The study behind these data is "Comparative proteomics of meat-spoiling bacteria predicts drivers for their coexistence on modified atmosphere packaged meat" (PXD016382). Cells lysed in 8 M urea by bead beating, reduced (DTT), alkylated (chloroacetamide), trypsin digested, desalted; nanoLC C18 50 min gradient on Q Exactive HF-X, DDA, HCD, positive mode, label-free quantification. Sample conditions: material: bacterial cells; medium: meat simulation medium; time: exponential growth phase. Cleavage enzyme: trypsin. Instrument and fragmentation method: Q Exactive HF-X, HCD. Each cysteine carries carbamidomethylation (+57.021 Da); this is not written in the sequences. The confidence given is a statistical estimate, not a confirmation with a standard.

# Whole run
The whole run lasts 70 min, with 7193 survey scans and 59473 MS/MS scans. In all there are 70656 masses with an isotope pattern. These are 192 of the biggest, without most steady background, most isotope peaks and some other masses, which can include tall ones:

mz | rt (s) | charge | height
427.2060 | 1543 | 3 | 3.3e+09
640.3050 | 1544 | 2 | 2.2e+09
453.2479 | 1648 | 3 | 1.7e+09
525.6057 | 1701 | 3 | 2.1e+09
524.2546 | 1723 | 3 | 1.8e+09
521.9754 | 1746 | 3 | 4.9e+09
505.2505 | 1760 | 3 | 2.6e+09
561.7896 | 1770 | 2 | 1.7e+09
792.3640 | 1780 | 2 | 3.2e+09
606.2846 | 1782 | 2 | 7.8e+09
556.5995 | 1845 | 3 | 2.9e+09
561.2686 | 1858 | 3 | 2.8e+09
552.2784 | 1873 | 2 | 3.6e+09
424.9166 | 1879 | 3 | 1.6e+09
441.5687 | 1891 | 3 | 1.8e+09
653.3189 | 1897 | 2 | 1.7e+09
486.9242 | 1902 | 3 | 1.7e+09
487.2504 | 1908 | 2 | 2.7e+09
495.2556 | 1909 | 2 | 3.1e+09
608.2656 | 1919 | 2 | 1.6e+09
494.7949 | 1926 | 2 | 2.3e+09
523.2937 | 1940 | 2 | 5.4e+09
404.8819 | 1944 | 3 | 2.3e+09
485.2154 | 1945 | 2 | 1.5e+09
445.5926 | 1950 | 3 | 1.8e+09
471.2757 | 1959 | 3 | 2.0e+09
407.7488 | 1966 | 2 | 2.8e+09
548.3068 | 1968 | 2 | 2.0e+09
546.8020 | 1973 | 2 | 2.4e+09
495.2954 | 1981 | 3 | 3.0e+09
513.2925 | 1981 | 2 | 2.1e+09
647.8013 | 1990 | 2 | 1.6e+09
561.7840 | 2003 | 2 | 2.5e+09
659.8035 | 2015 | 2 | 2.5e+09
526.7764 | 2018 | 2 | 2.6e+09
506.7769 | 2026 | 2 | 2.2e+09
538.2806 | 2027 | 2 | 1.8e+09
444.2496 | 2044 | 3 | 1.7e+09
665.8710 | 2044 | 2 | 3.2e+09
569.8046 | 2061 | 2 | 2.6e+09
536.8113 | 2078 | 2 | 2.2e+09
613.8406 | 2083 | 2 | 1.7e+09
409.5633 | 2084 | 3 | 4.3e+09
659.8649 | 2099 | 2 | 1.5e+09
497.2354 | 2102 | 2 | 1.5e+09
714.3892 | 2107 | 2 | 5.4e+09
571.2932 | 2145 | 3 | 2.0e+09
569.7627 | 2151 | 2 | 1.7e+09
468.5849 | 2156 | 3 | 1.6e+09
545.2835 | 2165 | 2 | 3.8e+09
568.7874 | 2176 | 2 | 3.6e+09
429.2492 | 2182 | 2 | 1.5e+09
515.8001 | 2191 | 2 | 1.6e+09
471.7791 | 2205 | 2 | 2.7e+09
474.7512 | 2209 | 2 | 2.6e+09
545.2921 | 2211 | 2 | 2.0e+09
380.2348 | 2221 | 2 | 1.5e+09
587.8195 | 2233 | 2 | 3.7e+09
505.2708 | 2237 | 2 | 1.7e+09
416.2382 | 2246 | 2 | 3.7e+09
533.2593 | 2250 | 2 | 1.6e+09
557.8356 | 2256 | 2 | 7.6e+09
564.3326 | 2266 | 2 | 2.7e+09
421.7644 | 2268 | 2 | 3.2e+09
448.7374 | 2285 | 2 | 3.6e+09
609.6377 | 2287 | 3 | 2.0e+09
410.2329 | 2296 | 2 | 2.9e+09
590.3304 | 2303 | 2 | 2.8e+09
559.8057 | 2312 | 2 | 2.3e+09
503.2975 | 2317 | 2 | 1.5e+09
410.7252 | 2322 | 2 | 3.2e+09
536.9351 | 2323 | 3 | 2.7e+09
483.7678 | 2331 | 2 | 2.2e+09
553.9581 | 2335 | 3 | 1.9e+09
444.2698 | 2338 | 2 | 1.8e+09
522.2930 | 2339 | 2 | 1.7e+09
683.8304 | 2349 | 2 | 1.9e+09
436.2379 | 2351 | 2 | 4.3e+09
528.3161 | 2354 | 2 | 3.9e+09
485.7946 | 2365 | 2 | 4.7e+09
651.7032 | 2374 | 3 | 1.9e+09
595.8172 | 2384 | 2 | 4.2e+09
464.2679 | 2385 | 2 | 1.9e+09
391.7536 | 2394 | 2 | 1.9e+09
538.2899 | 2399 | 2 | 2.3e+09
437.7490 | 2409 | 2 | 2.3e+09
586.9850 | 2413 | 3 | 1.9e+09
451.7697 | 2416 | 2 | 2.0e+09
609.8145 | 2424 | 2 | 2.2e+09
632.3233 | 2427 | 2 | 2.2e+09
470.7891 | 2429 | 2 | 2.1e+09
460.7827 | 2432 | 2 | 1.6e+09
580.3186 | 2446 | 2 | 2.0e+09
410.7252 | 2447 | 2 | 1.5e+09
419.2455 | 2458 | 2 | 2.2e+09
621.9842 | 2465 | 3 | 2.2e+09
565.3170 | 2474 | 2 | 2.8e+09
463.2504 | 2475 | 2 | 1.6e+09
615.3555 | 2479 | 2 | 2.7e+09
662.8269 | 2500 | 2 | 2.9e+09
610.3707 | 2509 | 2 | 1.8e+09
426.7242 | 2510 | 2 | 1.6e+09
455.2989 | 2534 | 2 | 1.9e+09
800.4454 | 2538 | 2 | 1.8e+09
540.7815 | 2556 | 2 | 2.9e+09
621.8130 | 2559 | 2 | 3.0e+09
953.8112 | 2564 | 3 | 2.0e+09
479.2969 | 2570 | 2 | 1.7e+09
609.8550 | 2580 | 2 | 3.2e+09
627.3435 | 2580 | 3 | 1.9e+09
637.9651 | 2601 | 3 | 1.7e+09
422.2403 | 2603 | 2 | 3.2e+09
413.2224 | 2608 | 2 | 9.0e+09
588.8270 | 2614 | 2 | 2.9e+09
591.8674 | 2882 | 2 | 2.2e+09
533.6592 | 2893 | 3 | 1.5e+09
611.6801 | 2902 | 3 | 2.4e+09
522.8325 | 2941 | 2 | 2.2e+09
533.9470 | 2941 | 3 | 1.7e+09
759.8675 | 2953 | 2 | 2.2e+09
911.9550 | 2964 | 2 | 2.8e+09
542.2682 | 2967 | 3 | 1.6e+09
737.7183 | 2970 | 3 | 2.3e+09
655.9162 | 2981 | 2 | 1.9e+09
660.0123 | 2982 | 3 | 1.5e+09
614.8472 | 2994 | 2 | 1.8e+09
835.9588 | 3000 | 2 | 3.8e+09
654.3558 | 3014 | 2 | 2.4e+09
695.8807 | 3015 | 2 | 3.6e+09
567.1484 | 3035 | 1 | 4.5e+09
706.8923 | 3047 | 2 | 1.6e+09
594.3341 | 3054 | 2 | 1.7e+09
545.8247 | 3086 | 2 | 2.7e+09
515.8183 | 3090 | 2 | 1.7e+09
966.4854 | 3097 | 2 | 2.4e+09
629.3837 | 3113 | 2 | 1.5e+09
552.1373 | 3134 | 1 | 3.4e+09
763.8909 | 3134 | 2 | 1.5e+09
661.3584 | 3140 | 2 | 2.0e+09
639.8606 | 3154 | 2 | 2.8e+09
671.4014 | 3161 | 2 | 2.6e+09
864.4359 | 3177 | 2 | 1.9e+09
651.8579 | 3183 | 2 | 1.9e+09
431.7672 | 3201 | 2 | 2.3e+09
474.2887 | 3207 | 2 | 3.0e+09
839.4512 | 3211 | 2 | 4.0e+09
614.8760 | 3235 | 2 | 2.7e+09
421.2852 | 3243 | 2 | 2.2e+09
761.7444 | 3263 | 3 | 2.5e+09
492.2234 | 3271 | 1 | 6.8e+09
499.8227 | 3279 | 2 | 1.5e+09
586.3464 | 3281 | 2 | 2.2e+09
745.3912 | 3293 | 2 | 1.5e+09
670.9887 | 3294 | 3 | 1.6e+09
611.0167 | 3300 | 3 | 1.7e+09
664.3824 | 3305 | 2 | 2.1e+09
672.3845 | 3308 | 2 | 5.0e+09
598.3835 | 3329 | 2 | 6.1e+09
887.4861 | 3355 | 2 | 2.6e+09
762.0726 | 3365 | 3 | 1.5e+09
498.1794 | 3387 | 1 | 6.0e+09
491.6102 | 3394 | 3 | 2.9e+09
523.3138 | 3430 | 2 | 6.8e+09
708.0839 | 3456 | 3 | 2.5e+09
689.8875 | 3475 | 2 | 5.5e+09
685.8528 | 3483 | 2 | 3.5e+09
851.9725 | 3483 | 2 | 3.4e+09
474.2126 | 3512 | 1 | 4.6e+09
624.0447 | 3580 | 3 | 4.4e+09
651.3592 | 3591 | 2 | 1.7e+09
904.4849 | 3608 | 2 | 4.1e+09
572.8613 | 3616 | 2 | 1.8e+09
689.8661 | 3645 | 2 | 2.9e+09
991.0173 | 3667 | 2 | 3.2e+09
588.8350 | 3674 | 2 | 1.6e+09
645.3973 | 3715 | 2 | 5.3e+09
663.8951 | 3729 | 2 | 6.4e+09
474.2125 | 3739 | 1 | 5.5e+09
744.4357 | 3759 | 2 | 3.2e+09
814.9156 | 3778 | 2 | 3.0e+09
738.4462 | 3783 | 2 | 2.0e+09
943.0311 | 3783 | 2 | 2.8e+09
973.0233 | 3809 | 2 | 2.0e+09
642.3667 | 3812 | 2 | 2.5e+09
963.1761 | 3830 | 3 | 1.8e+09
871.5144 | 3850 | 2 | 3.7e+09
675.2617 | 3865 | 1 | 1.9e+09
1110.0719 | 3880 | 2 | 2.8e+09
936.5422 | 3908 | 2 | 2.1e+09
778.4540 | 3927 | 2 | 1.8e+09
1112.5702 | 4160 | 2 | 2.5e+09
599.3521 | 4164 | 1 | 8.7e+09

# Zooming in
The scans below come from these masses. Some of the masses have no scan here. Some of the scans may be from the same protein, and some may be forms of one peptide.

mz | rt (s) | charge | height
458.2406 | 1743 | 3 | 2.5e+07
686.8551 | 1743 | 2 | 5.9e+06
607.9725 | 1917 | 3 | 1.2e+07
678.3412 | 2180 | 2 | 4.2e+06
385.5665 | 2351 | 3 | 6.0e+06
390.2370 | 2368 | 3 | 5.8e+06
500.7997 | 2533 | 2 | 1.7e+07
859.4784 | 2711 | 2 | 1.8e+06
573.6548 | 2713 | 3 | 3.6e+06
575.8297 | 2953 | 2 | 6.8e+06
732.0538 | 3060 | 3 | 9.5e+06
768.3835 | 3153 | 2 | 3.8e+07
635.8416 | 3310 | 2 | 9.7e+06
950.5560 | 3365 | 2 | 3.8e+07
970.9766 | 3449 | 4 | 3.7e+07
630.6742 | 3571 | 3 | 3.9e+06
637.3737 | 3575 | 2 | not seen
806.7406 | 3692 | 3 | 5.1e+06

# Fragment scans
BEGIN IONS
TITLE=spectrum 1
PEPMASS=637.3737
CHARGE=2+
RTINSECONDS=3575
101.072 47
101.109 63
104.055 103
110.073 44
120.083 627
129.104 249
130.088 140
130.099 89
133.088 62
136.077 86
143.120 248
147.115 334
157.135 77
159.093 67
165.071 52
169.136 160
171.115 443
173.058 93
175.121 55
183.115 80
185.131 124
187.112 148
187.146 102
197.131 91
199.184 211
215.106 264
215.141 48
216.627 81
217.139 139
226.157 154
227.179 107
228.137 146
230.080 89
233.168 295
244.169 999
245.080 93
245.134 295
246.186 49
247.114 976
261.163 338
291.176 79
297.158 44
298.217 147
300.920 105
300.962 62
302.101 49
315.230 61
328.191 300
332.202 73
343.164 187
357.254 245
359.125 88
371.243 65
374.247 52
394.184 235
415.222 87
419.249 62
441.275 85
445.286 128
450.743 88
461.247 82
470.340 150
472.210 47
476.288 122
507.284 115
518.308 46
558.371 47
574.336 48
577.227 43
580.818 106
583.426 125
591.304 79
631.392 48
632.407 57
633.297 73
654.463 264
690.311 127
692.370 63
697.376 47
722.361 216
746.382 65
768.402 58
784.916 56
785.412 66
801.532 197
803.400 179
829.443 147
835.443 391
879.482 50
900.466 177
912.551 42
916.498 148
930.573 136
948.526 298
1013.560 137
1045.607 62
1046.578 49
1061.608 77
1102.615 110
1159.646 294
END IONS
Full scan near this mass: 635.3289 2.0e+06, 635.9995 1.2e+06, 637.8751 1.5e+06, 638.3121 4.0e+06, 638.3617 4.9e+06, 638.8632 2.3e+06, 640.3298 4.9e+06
Proposed peptides:
1. LGGDEFAILLPK via the M+1 peak (prob. 0.99)
From: GGDEF domain-containing protein (CKN69_04795, A0A7Z8CZT0)
Peaks accounted for: immonium K = 101.109, immonium F = 120.083, y1-H2O = 129.104, y1-NH3 = 130.088, a2 = 143.120, y1 = 147.115, b2 = 171.115, y2-H2O = 226.157, b3 = 228.137, internal GGD = 230.080, y2 = 244.169, internal AIL = 298.217, internal GDE = 302.101, internal FAI = 332.202, b4 = 343.164, y3 = 357.254, internal GGDE = 359.125, internal FAIL = 445.286, internal EFAI = 461.247, y4 = 470.340, b5 = 472.210, y5 = 583.426, y6 = 654.463, b7 = 690.311, y7 = 801.532, b8 = 803.400, b9 = 916.498, y8 = 930.573, y9 = 1045.607, y10 = 1102.615, y11 = 1159.646

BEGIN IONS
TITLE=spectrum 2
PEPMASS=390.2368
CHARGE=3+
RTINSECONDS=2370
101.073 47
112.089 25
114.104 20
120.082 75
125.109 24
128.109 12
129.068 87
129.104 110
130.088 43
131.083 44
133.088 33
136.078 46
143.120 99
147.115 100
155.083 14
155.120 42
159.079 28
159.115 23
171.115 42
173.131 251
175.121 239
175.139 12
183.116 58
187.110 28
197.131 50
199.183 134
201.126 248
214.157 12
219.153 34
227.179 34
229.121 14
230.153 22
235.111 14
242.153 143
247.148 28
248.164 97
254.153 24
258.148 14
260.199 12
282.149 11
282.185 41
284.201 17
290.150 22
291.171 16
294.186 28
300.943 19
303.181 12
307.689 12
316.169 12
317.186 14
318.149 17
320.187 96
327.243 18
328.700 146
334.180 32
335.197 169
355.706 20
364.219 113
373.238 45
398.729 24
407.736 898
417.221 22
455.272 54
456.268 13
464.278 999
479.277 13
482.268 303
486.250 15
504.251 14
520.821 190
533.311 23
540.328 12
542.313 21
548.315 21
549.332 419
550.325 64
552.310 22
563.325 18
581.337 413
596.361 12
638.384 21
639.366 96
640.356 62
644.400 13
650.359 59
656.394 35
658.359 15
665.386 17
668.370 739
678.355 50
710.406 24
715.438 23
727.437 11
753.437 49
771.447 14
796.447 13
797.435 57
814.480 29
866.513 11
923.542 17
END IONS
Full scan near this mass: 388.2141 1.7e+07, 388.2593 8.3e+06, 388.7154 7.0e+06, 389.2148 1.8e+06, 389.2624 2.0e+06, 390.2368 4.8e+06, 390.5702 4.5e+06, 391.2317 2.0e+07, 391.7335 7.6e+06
Proposed peptides:
1. AGLLSAPLRDR (prob. 0.99)
From: Holliday junction branch migration complex subunit RuvB (ruvB, A0A2R8A1F0)
Peaks accounted for: a2 = 101.073, immonium R-NH3 = 112.089, b2 = 129.068, internal SA-CO = 131.083, internal GL-CO = 143.120, internal SA = 159.079, internal GL = 171.115, internal LS-CO = 173.131, y1 = 175.121, internal LS-H2O = 183.116, internal LL-CO = 199.183, internal LS = 201.126, a3 = 214.157, internal LL = 227.179, b3 = 242.153, internal APL = 282.185, internal GLL = 284.201, y2 = 290.150, y5-NH3++ = 320.187, y5++ = 328.700, y6-NH3++ = 355.706, y6++ = 364.219, y7-H2O++ = 398.729, y7++ = 407.736, y8-H2O++ = 455.272, y8++ = 464.278, y9++ = 520.821, y10-H2O++ = 540.328, y4-NH3 = 542.313, y10++ = 549.332, y5-H2O = 638.384, y5-NH3 = 639.366, y5 = 656.394, y6-NH3 = 710.406, y6 = 727.437, y7-H2O = 796.447, y7-NH3 = 797.435

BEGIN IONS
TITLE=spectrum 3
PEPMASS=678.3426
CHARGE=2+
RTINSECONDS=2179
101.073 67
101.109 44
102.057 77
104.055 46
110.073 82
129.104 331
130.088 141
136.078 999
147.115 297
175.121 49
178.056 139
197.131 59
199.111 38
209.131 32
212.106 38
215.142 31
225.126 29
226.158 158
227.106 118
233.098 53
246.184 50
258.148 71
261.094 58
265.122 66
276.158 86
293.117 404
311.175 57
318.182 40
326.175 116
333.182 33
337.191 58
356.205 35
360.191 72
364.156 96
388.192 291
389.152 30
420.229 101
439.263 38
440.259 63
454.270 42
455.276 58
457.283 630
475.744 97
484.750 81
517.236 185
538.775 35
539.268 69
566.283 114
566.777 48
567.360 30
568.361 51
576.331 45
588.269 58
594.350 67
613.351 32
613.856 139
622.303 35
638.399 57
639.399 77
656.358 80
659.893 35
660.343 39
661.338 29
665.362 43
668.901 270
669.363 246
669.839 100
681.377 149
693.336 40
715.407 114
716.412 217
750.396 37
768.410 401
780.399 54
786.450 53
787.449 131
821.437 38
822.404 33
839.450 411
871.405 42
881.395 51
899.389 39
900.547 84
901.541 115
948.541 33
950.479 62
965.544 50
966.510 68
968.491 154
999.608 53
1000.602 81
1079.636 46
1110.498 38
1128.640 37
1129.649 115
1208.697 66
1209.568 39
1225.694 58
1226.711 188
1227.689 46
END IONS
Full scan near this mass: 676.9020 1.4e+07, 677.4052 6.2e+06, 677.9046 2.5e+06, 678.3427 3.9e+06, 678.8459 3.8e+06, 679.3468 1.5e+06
Proposed peptides:
1. [Gln->pyro-Glu]-QLYEASSHPNVK (prob. 0.99)
From: Nucleoid-associated protein (MX635_04515, A0AAW8R767)
Peaks accounted for: immonium Q = 101.073, immonium K = 101.109, immonium E = 102.057, immonium H = 110.073, y1-H2O = 129.104, y1-NH3 = 130.088, immonium Y = 136.078, y1 = 147.115, a2 = 197.131, internal PN = 212.106, b2 = 225.126, y2 = 246.184, internal YE-CO = 265.122, internal YE = 293.117, internal PNV = 311.175, internal YEA = 364.156, b3 = 388.192, y8++ = 420.229, y4-NH3 = 440.259, y4 = 457.283, y9-H2O++ = 475.744, y9++ = 484.750, b4 = 517.236, y10++ = 566.283, b5 = 588.269, y5 = 594.350, y6 = 681.377, y7-H2O = 750.396, y7 = 768.410, y8-H2O = 821.437, y8 = 839.450, b8-H2O = 881.395, y9-H2O = 950.479, y9 = 968.491, b10 = 1110.498, b11 = 1209.568
Looks chimeric with: KPEVLAPAGTLEK (2+), giving b2 = 226.158, y2 = 276.158, b4 = 454.270, b5 = 567.360, b6 = 638.399, y7 = 715.407, y8 = 786.450

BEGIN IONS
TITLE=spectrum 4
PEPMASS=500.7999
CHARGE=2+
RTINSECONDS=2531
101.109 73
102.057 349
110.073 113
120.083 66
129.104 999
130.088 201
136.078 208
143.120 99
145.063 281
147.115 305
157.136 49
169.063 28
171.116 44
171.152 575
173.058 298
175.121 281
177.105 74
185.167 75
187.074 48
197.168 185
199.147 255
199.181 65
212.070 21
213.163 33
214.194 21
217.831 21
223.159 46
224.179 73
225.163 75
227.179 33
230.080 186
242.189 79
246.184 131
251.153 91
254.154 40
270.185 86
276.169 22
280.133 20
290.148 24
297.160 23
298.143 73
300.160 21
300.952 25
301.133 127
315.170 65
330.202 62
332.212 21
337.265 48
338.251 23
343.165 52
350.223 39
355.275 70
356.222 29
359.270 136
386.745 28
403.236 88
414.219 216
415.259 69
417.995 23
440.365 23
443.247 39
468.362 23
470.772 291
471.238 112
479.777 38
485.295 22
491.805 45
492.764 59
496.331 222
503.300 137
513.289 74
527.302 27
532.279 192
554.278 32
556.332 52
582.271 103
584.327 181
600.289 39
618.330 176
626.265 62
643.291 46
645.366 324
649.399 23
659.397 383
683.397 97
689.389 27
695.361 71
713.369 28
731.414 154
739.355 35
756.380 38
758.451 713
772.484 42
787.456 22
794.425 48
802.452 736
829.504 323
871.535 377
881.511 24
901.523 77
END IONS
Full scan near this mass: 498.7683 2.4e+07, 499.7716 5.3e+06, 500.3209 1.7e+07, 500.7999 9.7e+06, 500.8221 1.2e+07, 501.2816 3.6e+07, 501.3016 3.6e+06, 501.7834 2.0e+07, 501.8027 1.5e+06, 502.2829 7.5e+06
Proposed peptides:
1. VVALDNLTR (prob. 0.99)
From: Nucleoid-associated protein (MX635_04515, A0AAW8R767)
Peaks accounted for: a2 = 171.152, y1 = 175.121, b2 = 199.147, a3 = 242.189, b3 = 270.185, y2 = 276.169, internal ALD = 300.160, internal LDN = 343.165, y4-H2O = 485.295, y4 = 503.300, y5 = 618.330, y6 = 731.414, y7 = 802.452, y8 = 901.523

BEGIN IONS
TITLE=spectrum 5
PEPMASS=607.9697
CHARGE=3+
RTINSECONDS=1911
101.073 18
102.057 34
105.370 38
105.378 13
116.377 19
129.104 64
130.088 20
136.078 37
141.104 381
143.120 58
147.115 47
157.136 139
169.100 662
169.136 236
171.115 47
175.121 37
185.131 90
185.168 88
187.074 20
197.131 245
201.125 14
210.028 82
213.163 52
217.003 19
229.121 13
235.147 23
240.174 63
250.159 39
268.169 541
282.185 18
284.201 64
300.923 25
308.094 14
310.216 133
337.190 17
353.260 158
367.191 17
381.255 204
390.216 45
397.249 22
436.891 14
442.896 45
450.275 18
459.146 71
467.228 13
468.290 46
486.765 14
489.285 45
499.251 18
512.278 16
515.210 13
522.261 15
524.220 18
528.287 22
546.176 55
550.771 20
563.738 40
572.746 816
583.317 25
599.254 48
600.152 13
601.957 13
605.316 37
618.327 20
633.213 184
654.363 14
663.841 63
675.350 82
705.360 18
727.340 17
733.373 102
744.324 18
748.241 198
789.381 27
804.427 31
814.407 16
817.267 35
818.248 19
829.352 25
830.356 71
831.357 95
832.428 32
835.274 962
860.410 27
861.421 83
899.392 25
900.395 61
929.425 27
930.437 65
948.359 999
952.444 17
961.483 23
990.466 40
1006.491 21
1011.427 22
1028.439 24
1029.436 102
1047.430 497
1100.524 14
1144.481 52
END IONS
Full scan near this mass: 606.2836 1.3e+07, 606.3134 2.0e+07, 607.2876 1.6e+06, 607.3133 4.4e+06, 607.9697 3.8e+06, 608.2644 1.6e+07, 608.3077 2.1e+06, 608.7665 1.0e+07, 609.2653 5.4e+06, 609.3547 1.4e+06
Proposed peptides:
1. VRDYAQVEGEGEVSQR (prob. 0.90)
From: Holliday junction branch migration complex subunit RuvB (ruvB, A0A2R8A1F0)
Peaks accounted for: immonium Q = 101.073, immonium E = 102.057, immonium Y = 136.078, y1 = 175.121, b6++ = 367.191, y3 = 390.216, y4 = 489.285, prec-H2O+++ = 601.957, b5 = 605.316, y5 = 618.327, y6 = 675.350, b6 = 733.373, y8 = 861.421, b8 = 961.483, y9 = 990.466

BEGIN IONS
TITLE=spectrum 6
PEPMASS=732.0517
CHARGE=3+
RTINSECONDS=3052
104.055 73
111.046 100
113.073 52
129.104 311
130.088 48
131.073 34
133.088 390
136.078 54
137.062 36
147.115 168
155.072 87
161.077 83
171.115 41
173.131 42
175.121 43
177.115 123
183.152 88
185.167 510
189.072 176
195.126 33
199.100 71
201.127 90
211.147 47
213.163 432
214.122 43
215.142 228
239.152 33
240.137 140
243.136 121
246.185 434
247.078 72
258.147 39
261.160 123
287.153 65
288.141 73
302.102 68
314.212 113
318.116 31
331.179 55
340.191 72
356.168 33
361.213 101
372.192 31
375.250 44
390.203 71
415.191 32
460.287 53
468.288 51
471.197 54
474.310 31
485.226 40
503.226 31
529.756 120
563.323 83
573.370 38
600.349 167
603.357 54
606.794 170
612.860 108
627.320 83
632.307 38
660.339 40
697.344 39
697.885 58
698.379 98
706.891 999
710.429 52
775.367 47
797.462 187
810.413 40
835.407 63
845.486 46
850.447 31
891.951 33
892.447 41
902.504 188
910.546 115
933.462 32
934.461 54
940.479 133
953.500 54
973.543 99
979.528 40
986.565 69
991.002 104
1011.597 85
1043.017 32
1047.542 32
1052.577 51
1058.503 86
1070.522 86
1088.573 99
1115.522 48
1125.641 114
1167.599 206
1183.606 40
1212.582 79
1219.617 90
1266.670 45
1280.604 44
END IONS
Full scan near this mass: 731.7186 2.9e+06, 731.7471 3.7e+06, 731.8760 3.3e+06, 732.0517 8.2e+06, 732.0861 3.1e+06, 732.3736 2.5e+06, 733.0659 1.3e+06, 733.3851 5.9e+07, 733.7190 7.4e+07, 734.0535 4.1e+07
Proposed peptides:
1. IVTPLGYEHLGYSYPIEKN via the M+1 peak (prob. 0.90)
From: Holliday junction branch migration complex subunit RuvB (ruvB, A0A2R8A1F0)
Peaks accounted for: immonium Y = 136.078, a2 = 185.167, b2 = 213.163, y2 = 261.160, b3 = 314.212, y3-H2O = 372.192, y3 = 390.203, y5 = 600.349, y16+++ = 627.320, y14++ = 835.407, y7 = 850.447, y15++ = 891.951, y15++ 13C = 892.447, y16++ = 940.479, y17++ = 991.002, y9 = 1070.522, y10 = 1183.606

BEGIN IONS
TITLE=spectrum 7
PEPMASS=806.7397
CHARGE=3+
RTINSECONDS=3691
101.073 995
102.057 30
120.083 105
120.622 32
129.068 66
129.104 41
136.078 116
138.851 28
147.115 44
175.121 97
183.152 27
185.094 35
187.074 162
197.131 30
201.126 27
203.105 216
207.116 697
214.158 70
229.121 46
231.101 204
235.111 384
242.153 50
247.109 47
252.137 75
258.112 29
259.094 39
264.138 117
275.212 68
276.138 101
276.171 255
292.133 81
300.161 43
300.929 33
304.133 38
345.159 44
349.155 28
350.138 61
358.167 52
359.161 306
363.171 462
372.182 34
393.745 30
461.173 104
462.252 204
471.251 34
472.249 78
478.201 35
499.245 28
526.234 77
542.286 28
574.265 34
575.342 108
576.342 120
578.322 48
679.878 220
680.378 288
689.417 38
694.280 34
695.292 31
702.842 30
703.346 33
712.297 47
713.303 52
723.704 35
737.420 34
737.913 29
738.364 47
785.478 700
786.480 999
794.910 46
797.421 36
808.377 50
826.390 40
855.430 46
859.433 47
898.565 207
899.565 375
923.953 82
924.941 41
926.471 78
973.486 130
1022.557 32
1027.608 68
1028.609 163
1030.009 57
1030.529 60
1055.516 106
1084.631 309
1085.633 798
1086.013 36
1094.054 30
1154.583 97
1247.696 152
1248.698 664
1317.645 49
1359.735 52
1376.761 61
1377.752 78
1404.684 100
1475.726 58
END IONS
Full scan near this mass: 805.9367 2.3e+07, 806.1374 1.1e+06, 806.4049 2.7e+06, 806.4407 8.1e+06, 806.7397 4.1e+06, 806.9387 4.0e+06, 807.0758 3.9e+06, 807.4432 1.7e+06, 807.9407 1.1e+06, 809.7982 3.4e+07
Proposed peptides:
1. TEQIVEELASYVEANYSTDKK via the M+1 peak (prob. 0.99)
From: UPF0122 protein CKN69_10765 (CKN69_10765, A0A2R8A0L6)
Peaks accounted for: immonium Q = 101.073, immonium E = 102.057, y1-H2O = 129.104, immonium Y = 136.078, y1 = 147.115, a2 = 203.105, b2 = 231.101, y2 = 275.212, b3 = 359.161, b4 = 472.249, y5 = 578.322, y12++ = 702.842, y12++ 13C = 703.346, y13++ = 738.364, y14++ = 794.910, y7 = 855.430, y15++ = 859.433, y16++ = 923.953, y8 = 926.471, y17++ = 973.486, y9 = 1055.516, y19++ = 1094.054, y10 = 1154.583, y11 = 1317.645, y12 = 1404.684, y13 = 1475.726

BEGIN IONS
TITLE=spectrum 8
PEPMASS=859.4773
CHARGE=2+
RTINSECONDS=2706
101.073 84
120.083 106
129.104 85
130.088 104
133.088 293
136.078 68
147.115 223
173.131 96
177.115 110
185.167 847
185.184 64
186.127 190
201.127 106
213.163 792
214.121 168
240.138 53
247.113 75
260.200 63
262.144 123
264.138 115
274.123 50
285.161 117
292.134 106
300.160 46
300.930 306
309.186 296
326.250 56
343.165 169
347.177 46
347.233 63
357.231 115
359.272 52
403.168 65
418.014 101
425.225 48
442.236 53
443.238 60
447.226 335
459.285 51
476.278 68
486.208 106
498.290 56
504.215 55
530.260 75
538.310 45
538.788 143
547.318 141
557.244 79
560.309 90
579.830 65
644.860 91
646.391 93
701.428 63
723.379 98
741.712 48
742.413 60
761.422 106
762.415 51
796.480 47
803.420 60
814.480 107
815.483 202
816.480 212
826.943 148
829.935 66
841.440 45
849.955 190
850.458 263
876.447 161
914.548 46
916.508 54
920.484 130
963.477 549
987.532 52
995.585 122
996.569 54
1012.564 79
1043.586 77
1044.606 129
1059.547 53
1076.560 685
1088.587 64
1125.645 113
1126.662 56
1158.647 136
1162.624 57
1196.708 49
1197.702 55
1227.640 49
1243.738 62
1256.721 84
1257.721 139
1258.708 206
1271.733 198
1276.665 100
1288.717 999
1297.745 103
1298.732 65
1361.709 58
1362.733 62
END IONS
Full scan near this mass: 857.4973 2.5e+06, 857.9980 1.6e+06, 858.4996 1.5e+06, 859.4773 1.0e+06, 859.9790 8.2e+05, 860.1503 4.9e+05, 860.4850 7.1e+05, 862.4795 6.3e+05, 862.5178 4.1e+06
Proposed peptides:
1. SLRPQTLAQYIGQDK (prob. 0.99)
From: Holliday junction branch migration complex subunit RuvB (ruvB, A0A2R8A1F0)
Peaks accounted for: immonium Q = 101.073, y1-H2O = 129.104, y1-NH3 = 130.088, immonium Y = 136.078, y1 = 147.115, a2 = 173.131, b2 = 201.127, y2 = 262.144, b3 = 357.231, y4 = 447.226, b9++ = 498.290, y5 = 560.309, b10++ = 579.830, y6 = 723.379, b7 = 796.480, b9 = 995.585, b10 = 1158.647, a11 = 1243.738, b11 = 1271.733

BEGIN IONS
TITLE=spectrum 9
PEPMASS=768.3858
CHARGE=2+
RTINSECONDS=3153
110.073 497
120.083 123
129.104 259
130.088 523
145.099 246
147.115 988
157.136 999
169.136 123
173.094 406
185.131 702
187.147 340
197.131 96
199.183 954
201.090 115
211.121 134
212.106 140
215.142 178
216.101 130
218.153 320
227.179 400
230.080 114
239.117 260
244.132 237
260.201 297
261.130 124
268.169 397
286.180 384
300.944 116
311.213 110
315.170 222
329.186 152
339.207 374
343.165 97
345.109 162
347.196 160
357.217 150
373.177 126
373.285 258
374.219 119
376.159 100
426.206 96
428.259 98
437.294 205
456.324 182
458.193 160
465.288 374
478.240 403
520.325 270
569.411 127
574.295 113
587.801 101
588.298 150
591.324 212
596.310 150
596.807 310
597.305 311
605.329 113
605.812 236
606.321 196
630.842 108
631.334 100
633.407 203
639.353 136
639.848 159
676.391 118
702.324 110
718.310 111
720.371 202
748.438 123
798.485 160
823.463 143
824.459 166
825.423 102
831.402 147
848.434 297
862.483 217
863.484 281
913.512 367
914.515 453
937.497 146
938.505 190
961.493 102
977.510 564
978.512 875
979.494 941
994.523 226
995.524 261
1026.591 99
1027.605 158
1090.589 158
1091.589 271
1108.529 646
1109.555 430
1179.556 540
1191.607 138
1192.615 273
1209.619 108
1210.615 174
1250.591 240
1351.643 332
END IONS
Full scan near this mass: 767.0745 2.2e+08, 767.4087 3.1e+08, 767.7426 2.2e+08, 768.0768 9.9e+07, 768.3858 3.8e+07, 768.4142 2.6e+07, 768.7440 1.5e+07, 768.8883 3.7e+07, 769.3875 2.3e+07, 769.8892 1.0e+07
Proposed peptides:
1. AITAAEMQEIMEAK (prob. 0.99)
From: Uncharacterized protein (CKN69_01005, A0A7Z8D0R9)
Peaks accounted for: y1-H2O = 129.104, y1-NH3 = 130.088, y1 = 147.115, a2 = 157.136, b2 = 185.131, y2 = 218.153, internal TAA = 244.132, b3-H2O = 268.169, b3 = 286.180, y3-H2O = 329.186, b4-H2O = 339.207, y3 = 347.196, b4 = 357.217, internal TAAE = 373.177, b5 = 428.259, y4 = 478.240, y5-NH3 = 574.295, y5 = 591.324, y6 = 720.371, y7-NH3 = 831.402, y7 = 848.434, y10 = 1179.556, y11 = 1250.591, y12 = 1351.643
Looks chimeric with: IITHPNFNGNTLDNDIM[Oxidation]LIK (3+), giving b2 = 227.179, y2 = 260.201, y3 = 373.285, b4 = 465.288, y4 = 520.325, y5 = 633.407, b6 = 676.391, y6 = 748.438, b7 = 823.463, y7 = 862.483, b8 = 937.497, y8 = 977.510, b9 = 994.523, y9 = 1090.589, b11 = 1209.619

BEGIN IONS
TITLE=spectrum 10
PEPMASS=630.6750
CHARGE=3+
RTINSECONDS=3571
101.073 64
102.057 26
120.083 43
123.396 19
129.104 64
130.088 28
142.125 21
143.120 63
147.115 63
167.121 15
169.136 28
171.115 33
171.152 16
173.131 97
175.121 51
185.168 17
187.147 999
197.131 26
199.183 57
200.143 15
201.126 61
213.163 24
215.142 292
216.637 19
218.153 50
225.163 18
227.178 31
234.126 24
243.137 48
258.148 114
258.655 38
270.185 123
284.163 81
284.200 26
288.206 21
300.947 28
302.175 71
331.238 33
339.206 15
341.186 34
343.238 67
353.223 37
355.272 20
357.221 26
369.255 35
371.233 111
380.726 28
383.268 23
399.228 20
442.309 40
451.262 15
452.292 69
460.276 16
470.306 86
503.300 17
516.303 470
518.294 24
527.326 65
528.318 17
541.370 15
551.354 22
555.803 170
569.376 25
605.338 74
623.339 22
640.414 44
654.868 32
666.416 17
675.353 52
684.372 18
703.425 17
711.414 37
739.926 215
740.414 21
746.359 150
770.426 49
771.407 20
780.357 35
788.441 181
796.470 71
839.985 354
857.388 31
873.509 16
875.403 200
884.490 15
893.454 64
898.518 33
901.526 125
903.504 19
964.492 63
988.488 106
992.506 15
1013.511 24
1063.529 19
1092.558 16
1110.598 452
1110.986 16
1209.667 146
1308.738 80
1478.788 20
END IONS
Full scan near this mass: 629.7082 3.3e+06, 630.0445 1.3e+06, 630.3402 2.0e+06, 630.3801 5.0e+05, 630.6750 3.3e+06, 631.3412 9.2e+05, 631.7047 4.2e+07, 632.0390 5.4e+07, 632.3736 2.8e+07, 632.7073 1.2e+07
Proposed peptides: no peptide assigned

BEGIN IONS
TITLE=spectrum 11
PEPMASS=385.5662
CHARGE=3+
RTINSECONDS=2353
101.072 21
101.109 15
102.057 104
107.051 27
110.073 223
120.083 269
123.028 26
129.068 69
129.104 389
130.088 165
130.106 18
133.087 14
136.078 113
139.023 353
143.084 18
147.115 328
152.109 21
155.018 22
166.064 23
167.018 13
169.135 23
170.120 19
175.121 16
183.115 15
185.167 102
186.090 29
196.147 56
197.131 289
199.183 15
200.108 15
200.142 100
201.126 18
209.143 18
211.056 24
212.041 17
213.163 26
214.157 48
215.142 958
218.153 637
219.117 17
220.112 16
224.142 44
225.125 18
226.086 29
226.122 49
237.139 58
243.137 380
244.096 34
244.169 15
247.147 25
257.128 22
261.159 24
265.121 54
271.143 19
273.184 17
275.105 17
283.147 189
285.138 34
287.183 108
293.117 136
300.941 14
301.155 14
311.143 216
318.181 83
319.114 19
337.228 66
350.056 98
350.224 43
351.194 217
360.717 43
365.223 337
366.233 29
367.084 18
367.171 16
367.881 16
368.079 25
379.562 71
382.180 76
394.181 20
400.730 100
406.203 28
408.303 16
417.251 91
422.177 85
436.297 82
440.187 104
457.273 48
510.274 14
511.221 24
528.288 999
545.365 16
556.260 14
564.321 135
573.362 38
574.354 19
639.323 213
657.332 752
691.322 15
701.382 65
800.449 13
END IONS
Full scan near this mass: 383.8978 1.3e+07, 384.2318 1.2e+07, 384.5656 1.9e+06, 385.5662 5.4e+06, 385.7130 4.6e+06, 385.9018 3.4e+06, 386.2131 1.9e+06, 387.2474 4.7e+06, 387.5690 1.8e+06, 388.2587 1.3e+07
Proposed peptides:
1. QIIVHFVGNK (prob. 0.99)
From: Nucleoid-associated protein (MX635_04515, A0AAW8R767)
Peaks accounted for: a1 = 101.072, immonium K = 101.109, immonium H = 110.073, immonium F = 120.083, y1-H2O = 129.104, y1-NH3 = 130.088, y1-H2O 13C = 130.106, y1 = 147.115, a2 = 214.157, b2-H2O = 224.142, b2-NH3 = 225.125, y2 = 261.159, internal VGN = 271.143, b5-H2O++ = 287.183, y3-NH3 = 301.155, y3 = 318.181, b3-H2O = 337.228, internal IVH = 350.224, y6++ = 351.194, b6-H2O++ = 360.717, prec-H2O+++ = 379.562, y7++ = 400.730, y4 = 417.251, b4-H2O = 436.297, y8++ = 457.273, y5 = 564.321, b5-H2O = 573.362, y6 = 701.382, y7 = 800.449

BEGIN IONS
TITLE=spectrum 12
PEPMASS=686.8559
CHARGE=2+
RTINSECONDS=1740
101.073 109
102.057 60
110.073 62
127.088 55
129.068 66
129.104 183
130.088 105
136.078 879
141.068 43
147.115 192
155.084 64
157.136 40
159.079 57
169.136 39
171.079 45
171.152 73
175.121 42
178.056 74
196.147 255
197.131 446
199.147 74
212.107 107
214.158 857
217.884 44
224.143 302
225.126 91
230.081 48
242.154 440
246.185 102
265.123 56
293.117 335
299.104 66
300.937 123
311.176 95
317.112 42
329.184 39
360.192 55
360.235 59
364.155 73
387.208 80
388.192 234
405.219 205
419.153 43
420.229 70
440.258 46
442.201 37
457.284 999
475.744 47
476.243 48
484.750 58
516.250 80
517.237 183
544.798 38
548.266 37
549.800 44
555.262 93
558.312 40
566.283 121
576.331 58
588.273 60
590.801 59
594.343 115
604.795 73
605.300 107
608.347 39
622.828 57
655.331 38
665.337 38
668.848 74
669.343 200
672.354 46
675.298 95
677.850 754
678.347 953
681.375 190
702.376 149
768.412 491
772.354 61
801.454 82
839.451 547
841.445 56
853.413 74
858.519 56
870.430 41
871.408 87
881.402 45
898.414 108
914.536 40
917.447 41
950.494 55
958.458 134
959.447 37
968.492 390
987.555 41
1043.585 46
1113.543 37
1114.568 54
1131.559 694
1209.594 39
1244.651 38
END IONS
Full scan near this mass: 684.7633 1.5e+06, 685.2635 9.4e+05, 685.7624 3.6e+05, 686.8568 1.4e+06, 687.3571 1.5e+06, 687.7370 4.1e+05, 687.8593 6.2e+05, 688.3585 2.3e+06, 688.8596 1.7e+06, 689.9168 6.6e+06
Against scan 3, the neutral mass is about 17.03 Da heavier. Shared peaks include that scan's y5, y6, y7, y8, y8++, y9, y9++ and y10++. Shifted by that mass: scan 3's b2 to 242.154, b3 to 405.219, b5 to 605.300.
Proposed peptides:
1. QLYEASSHPNVK (prob. 0.99)
From: Nucleoid-associated protein (MX635_04515, A0AAW8R767)
Peaks accounted for: a1 = 101.073, immonium E = 102.057, immonium H = 110.073, y1-H2O = 129.104, y1-NH3 = 130.088, immonium Y = 136.078, internal AS-H2O = 141.068, y1 = 147.115, internal AS = 159.079, internal PN = 212.107, a2 = 214.158, b2-H2O = 224.143, b2-NH3 = 225.126, b2 = 242.154, y2 = 246.185, internal YE-CO = 265.123, internal YE = 293.117, internal PNV = 311.176, internal YEA = 364.155, b3-H2O = 387.208, b3-NH3 = 388.192, b3 = 405.219, y8++ = 420.229, y4-NH3 = 440.258, y4 = 457.284, y9-H2O++ = 475.744, y9-H2O++ 13C = 476.243, y9++ = 484.750, b4-H2O = 516.250, b4-NH3 = 517.237, b10-H2O++ = 555.262, y10++ = 566.283, b5-NH3 = 588.273, y5 = 594.343, b11-H2O++ = 604.795, b5 = 605.300, y11++ = 622.828, prec-H2O++ = 677.850, prec-NH3++ = 678.347, y6 = 681.375, y7 = 768.412, y8 = 839.451, b8-H2O = 898.414, y9 = 968.492, y10-H2O = 1113.543, y10 = 1131.559, y11 = 1244.651

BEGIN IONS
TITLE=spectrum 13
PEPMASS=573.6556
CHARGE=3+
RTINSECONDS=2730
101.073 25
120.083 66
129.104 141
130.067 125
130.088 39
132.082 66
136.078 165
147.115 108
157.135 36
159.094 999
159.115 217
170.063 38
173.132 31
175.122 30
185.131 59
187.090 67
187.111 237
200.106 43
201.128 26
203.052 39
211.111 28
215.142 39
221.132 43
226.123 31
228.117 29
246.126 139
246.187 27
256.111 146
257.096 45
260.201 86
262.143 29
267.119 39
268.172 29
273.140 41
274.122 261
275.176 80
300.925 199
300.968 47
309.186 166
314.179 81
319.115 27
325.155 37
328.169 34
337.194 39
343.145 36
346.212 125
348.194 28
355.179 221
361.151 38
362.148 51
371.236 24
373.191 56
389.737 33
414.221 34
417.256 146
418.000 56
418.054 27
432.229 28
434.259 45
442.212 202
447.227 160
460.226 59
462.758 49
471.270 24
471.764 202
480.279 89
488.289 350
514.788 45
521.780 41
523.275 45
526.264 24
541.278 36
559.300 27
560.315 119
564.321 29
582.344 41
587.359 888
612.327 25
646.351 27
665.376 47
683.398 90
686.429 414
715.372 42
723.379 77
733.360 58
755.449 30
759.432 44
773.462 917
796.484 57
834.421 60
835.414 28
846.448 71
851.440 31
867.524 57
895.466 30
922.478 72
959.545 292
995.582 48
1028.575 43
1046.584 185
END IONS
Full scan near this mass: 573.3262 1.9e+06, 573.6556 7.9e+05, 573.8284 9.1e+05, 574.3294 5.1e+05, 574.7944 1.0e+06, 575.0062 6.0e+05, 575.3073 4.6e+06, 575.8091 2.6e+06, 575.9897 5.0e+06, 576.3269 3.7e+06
Proposed peptides:
1. SLRPQTLAQYIGQDK via the M+1 peak (prob. 0.90)
From: Holliday junction branch migration complex subunit RuvB (ruvB, A0A2R8A1F0)
Peaks accounted for: immonium Q = 101.073, y1-H2O = 129.104, y1-NH3 = 130.088, immonium Y = 136.078, y1 = 147.115, a2 = 173.132, y3-NH3++ = 187.090, b2 = 201.128, y2 = 262.143, b7-H2O++ = 389.737, b8++ = 434.259, y4 = 447.227, y5 = 560.315, b5 = 582.344, b6 = 683.398, y6 = 723.379, b7 = 796.484, y7 = 851.440, b8 = 867.524, y8 = 922.478, b9 = 995.582

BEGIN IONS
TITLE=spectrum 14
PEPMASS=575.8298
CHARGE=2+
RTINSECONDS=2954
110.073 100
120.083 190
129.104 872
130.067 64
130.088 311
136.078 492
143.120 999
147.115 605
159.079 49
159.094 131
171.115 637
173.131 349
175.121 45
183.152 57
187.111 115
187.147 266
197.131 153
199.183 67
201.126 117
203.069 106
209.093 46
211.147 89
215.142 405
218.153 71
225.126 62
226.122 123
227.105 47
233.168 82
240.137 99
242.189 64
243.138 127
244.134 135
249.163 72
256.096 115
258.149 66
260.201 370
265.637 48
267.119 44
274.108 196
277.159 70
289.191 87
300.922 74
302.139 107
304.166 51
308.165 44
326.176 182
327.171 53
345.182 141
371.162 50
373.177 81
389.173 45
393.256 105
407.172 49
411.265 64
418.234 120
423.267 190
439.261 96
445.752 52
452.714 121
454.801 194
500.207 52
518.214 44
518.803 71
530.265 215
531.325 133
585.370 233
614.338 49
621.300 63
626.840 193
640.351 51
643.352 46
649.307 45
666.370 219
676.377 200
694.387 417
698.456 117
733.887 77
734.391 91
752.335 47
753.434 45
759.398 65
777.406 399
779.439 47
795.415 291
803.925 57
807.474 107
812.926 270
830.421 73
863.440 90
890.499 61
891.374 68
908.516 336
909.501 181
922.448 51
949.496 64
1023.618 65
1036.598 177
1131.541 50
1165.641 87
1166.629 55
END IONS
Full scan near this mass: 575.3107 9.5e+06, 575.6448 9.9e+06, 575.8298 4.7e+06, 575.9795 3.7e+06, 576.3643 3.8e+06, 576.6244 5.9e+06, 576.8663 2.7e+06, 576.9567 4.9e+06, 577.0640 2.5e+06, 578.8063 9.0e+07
Proposed peptides:
1. ELTIYIEAAK (prob. 0.99)
From: Holliday junction branch migration complex subunit RuvB (ruvB, A0A2R8A1F0)
Peaks accounted for: y1-H2O = 129.104, y1-NH3 = 130.088, immonium Y = 136.078, y1 = 147.115, y2-NH3 = 201.126, a2 = 215.142, y2 = 218.153, b2-H2O = 225.126, b2 = 243.138, y3 = 289.191, b3-H2O = 326.176, y4 = 418.234, b4-H2O = 439.261, y5 = 531.325, y6-H2O = 676.377, y6 = 694.387, y7 = 807.474, y8 = 908.516
Looks chimeric with: VASDVSEKIEGWYLK (3+), giving b2 = 171.115, b3 = 258.149, y2 = 260.201, b4 = 373.177, y3 = 423.267, y5 = 666.370, y6 = 795.415, y8 = 1036.598, y9 = 1165.641

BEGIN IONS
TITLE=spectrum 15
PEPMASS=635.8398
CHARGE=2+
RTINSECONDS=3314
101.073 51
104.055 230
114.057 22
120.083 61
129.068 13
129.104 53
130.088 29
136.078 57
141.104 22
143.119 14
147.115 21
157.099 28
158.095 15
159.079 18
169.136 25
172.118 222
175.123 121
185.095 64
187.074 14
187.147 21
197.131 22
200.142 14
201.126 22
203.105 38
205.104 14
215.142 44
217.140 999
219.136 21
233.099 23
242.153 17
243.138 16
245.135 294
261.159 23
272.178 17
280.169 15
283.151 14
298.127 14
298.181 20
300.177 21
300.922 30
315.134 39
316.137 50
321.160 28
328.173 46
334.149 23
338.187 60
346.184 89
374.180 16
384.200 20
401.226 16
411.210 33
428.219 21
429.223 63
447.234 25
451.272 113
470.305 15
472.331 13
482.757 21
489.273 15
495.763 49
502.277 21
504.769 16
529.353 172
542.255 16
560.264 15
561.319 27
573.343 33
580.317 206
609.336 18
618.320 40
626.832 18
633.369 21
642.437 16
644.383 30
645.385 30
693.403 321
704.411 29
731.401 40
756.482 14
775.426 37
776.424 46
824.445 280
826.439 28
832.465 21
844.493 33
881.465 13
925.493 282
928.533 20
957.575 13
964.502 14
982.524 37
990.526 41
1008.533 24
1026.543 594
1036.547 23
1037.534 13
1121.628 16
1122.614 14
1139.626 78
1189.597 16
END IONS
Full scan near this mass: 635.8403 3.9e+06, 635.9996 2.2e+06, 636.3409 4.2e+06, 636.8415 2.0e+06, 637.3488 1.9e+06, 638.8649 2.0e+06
Proposed peptides:
1. MLTTMIELYR (prob. 0.99)
From: Holliday junction branch migration complex subunit RuvB (ruvB, A0A2R8A1F0)
Peaks accounted for: immonium M = 104.055, immonium Y = 136.078, y1-NH3 = 158.095, y1 = 175.123, internal TT-H2O = 185.095, internal LT-CO = 187.147, internal LT-H2O = 197.131, internal TT = 203.105, internal TM-CO = 205.104, internal LT = 215.142, a2 = 217.140, internal TM = 233.099, internal IE = 243.138, b2 = 245.135, internal TTM-H2O = 316.137, y2-NH3 = 321.160, b3-H2O = 328.173, internal TTM = 334.149, y2 = 338.187, b3 = 346.184, internal MIE = 374.180, b4-H2O = 429.223, b4 = 447.234, y3 = 451.272, y8-H2O++ = 504.769, b5-H2O = 560.264, y4 = 580.317, prec-H2O++ = 626.832, y5 = 693.403, y6 = 824.445, y7 = 925.493, y8-H2O = 1008.533, y8 = 1026.543, y9-H2O = 1121.628, y9 = 1139.626
Looks chimeric with: DAQLLLEDIGGK (2+), giving y1 = 147.115, b2 = 187.074, y3 = 261.159, b3 = 315.134, b4 = 428.219, y5 = 489.273, y6 = 618.320, y7 = 731.401, y8 = 844.493, y9 = 957.575

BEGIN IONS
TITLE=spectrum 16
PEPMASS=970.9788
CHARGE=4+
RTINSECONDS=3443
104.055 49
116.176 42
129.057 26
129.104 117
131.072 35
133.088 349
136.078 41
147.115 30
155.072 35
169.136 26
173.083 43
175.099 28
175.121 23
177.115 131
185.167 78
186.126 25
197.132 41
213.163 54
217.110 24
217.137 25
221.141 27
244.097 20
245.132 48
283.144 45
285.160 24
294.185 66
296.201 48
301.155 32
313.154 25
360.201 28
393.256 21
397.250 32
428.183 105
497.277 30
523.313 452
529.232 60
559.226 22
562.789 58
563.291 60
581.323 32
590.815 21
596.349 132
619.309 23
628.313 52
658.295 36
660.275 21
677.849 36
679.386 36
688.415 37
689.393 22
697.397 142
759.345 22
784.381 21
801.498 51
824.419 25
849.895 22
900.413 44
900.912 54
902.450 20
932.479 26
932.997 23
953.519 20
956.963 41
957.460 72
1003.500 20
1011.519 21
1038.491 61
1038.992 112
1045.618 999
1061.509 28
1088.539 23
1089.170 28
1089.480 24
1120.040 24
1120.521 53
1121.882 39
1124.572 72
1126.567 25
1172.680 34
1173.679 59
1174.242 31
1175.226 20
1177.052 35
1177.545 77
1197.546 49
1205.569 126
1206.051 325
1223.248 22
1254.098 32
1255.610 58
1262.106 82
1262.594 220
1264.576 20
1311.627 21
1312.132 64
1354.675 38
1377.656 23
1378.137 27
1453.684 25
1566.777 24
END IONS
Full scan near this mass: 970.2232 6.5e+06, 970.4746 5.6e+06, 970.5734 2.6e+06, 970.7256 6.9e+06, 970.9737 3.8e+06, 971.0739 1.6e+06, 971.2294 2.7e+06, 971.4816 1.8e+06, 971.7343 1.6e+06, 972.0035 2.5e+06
Proposed peptides: no peptide assigned

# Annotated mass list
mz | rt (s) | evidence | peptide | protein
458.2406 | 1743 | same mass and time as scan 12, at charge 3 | QLYEASSHPNVK | Nucleoid-associated protein (A0AAW8R767)
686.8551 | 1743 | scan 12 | QLYEASSHPNVK | Nucleoid-associated protein (A0AAW8R767)
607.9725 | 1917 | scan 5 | VRDYAQVEGEGEVSQR | ruvB
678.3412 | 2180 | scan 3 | [Gln->pyro-Glu]-QLYEASSHPNVK | Nucleoid-associated protein (A0AAW8R767)
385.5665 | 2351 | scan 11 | QIIVHFVGNK | Nucleoid-associated protein (A0AAW8R767)
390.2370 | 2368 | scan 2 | AGLLSAPLRDR | ruvB
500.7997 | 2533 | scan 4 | VVALDNLTR | Nucleoid-associated protein (A0AAW8R767)
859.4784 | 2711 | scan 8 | SLRPQTLAQYIGQDK | ruvB
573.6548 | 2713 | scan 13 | SLRPQTLAQYIGQDK via the M+1 peak | ruvB
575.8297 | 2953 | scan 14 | ELTIYIEAAK | ruvB
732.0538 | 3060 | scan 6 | IVTPLGYEHLGYSYPIEKN via the M+1 peak | ruvB
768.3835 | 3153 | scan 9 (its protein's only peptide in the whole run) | AITAAEMQEIMEAK | Uncharacterized protein (A0A7Z8D0R9) (rests on one peptide)
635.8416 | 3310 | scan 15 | MLTTMIELYR | ruvB
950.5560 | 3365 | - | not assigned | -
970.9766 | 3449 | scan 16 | not assigned | -
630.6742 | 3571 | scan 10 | not assigned | -
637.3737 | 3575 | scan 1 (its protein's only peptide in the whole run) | LGGDEFAILLPK via the M+1 peak | GGDEF domain-containing protein (A0A7Z8CZT0) (rests on one peptide)
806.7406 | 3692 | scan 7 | TEQIVEELASYVEANYSTDKK via the M+1 peak | UPF0122 protein CKN69_10765 (A0A2R8A0L6)

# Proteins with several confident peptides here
- Scans 2, 5, 6, 8, 13, 14 and 15: 6 peptides of Holliday junction branch migration complex subunit RuvB (ruvB, A0A2R8A1F0). These scans cover residues 23-37, 41-50, 165-175, 231-246, 269-278 and 320-338 of its 338 residues.
- Scans 3, 4, 11 and 12: 3 peptides of Nucleoid-associated protein (MX635_04515, A0AAW8R767). These scans cover residues 11-20, 95-106 and 179-187 of its 341 residues.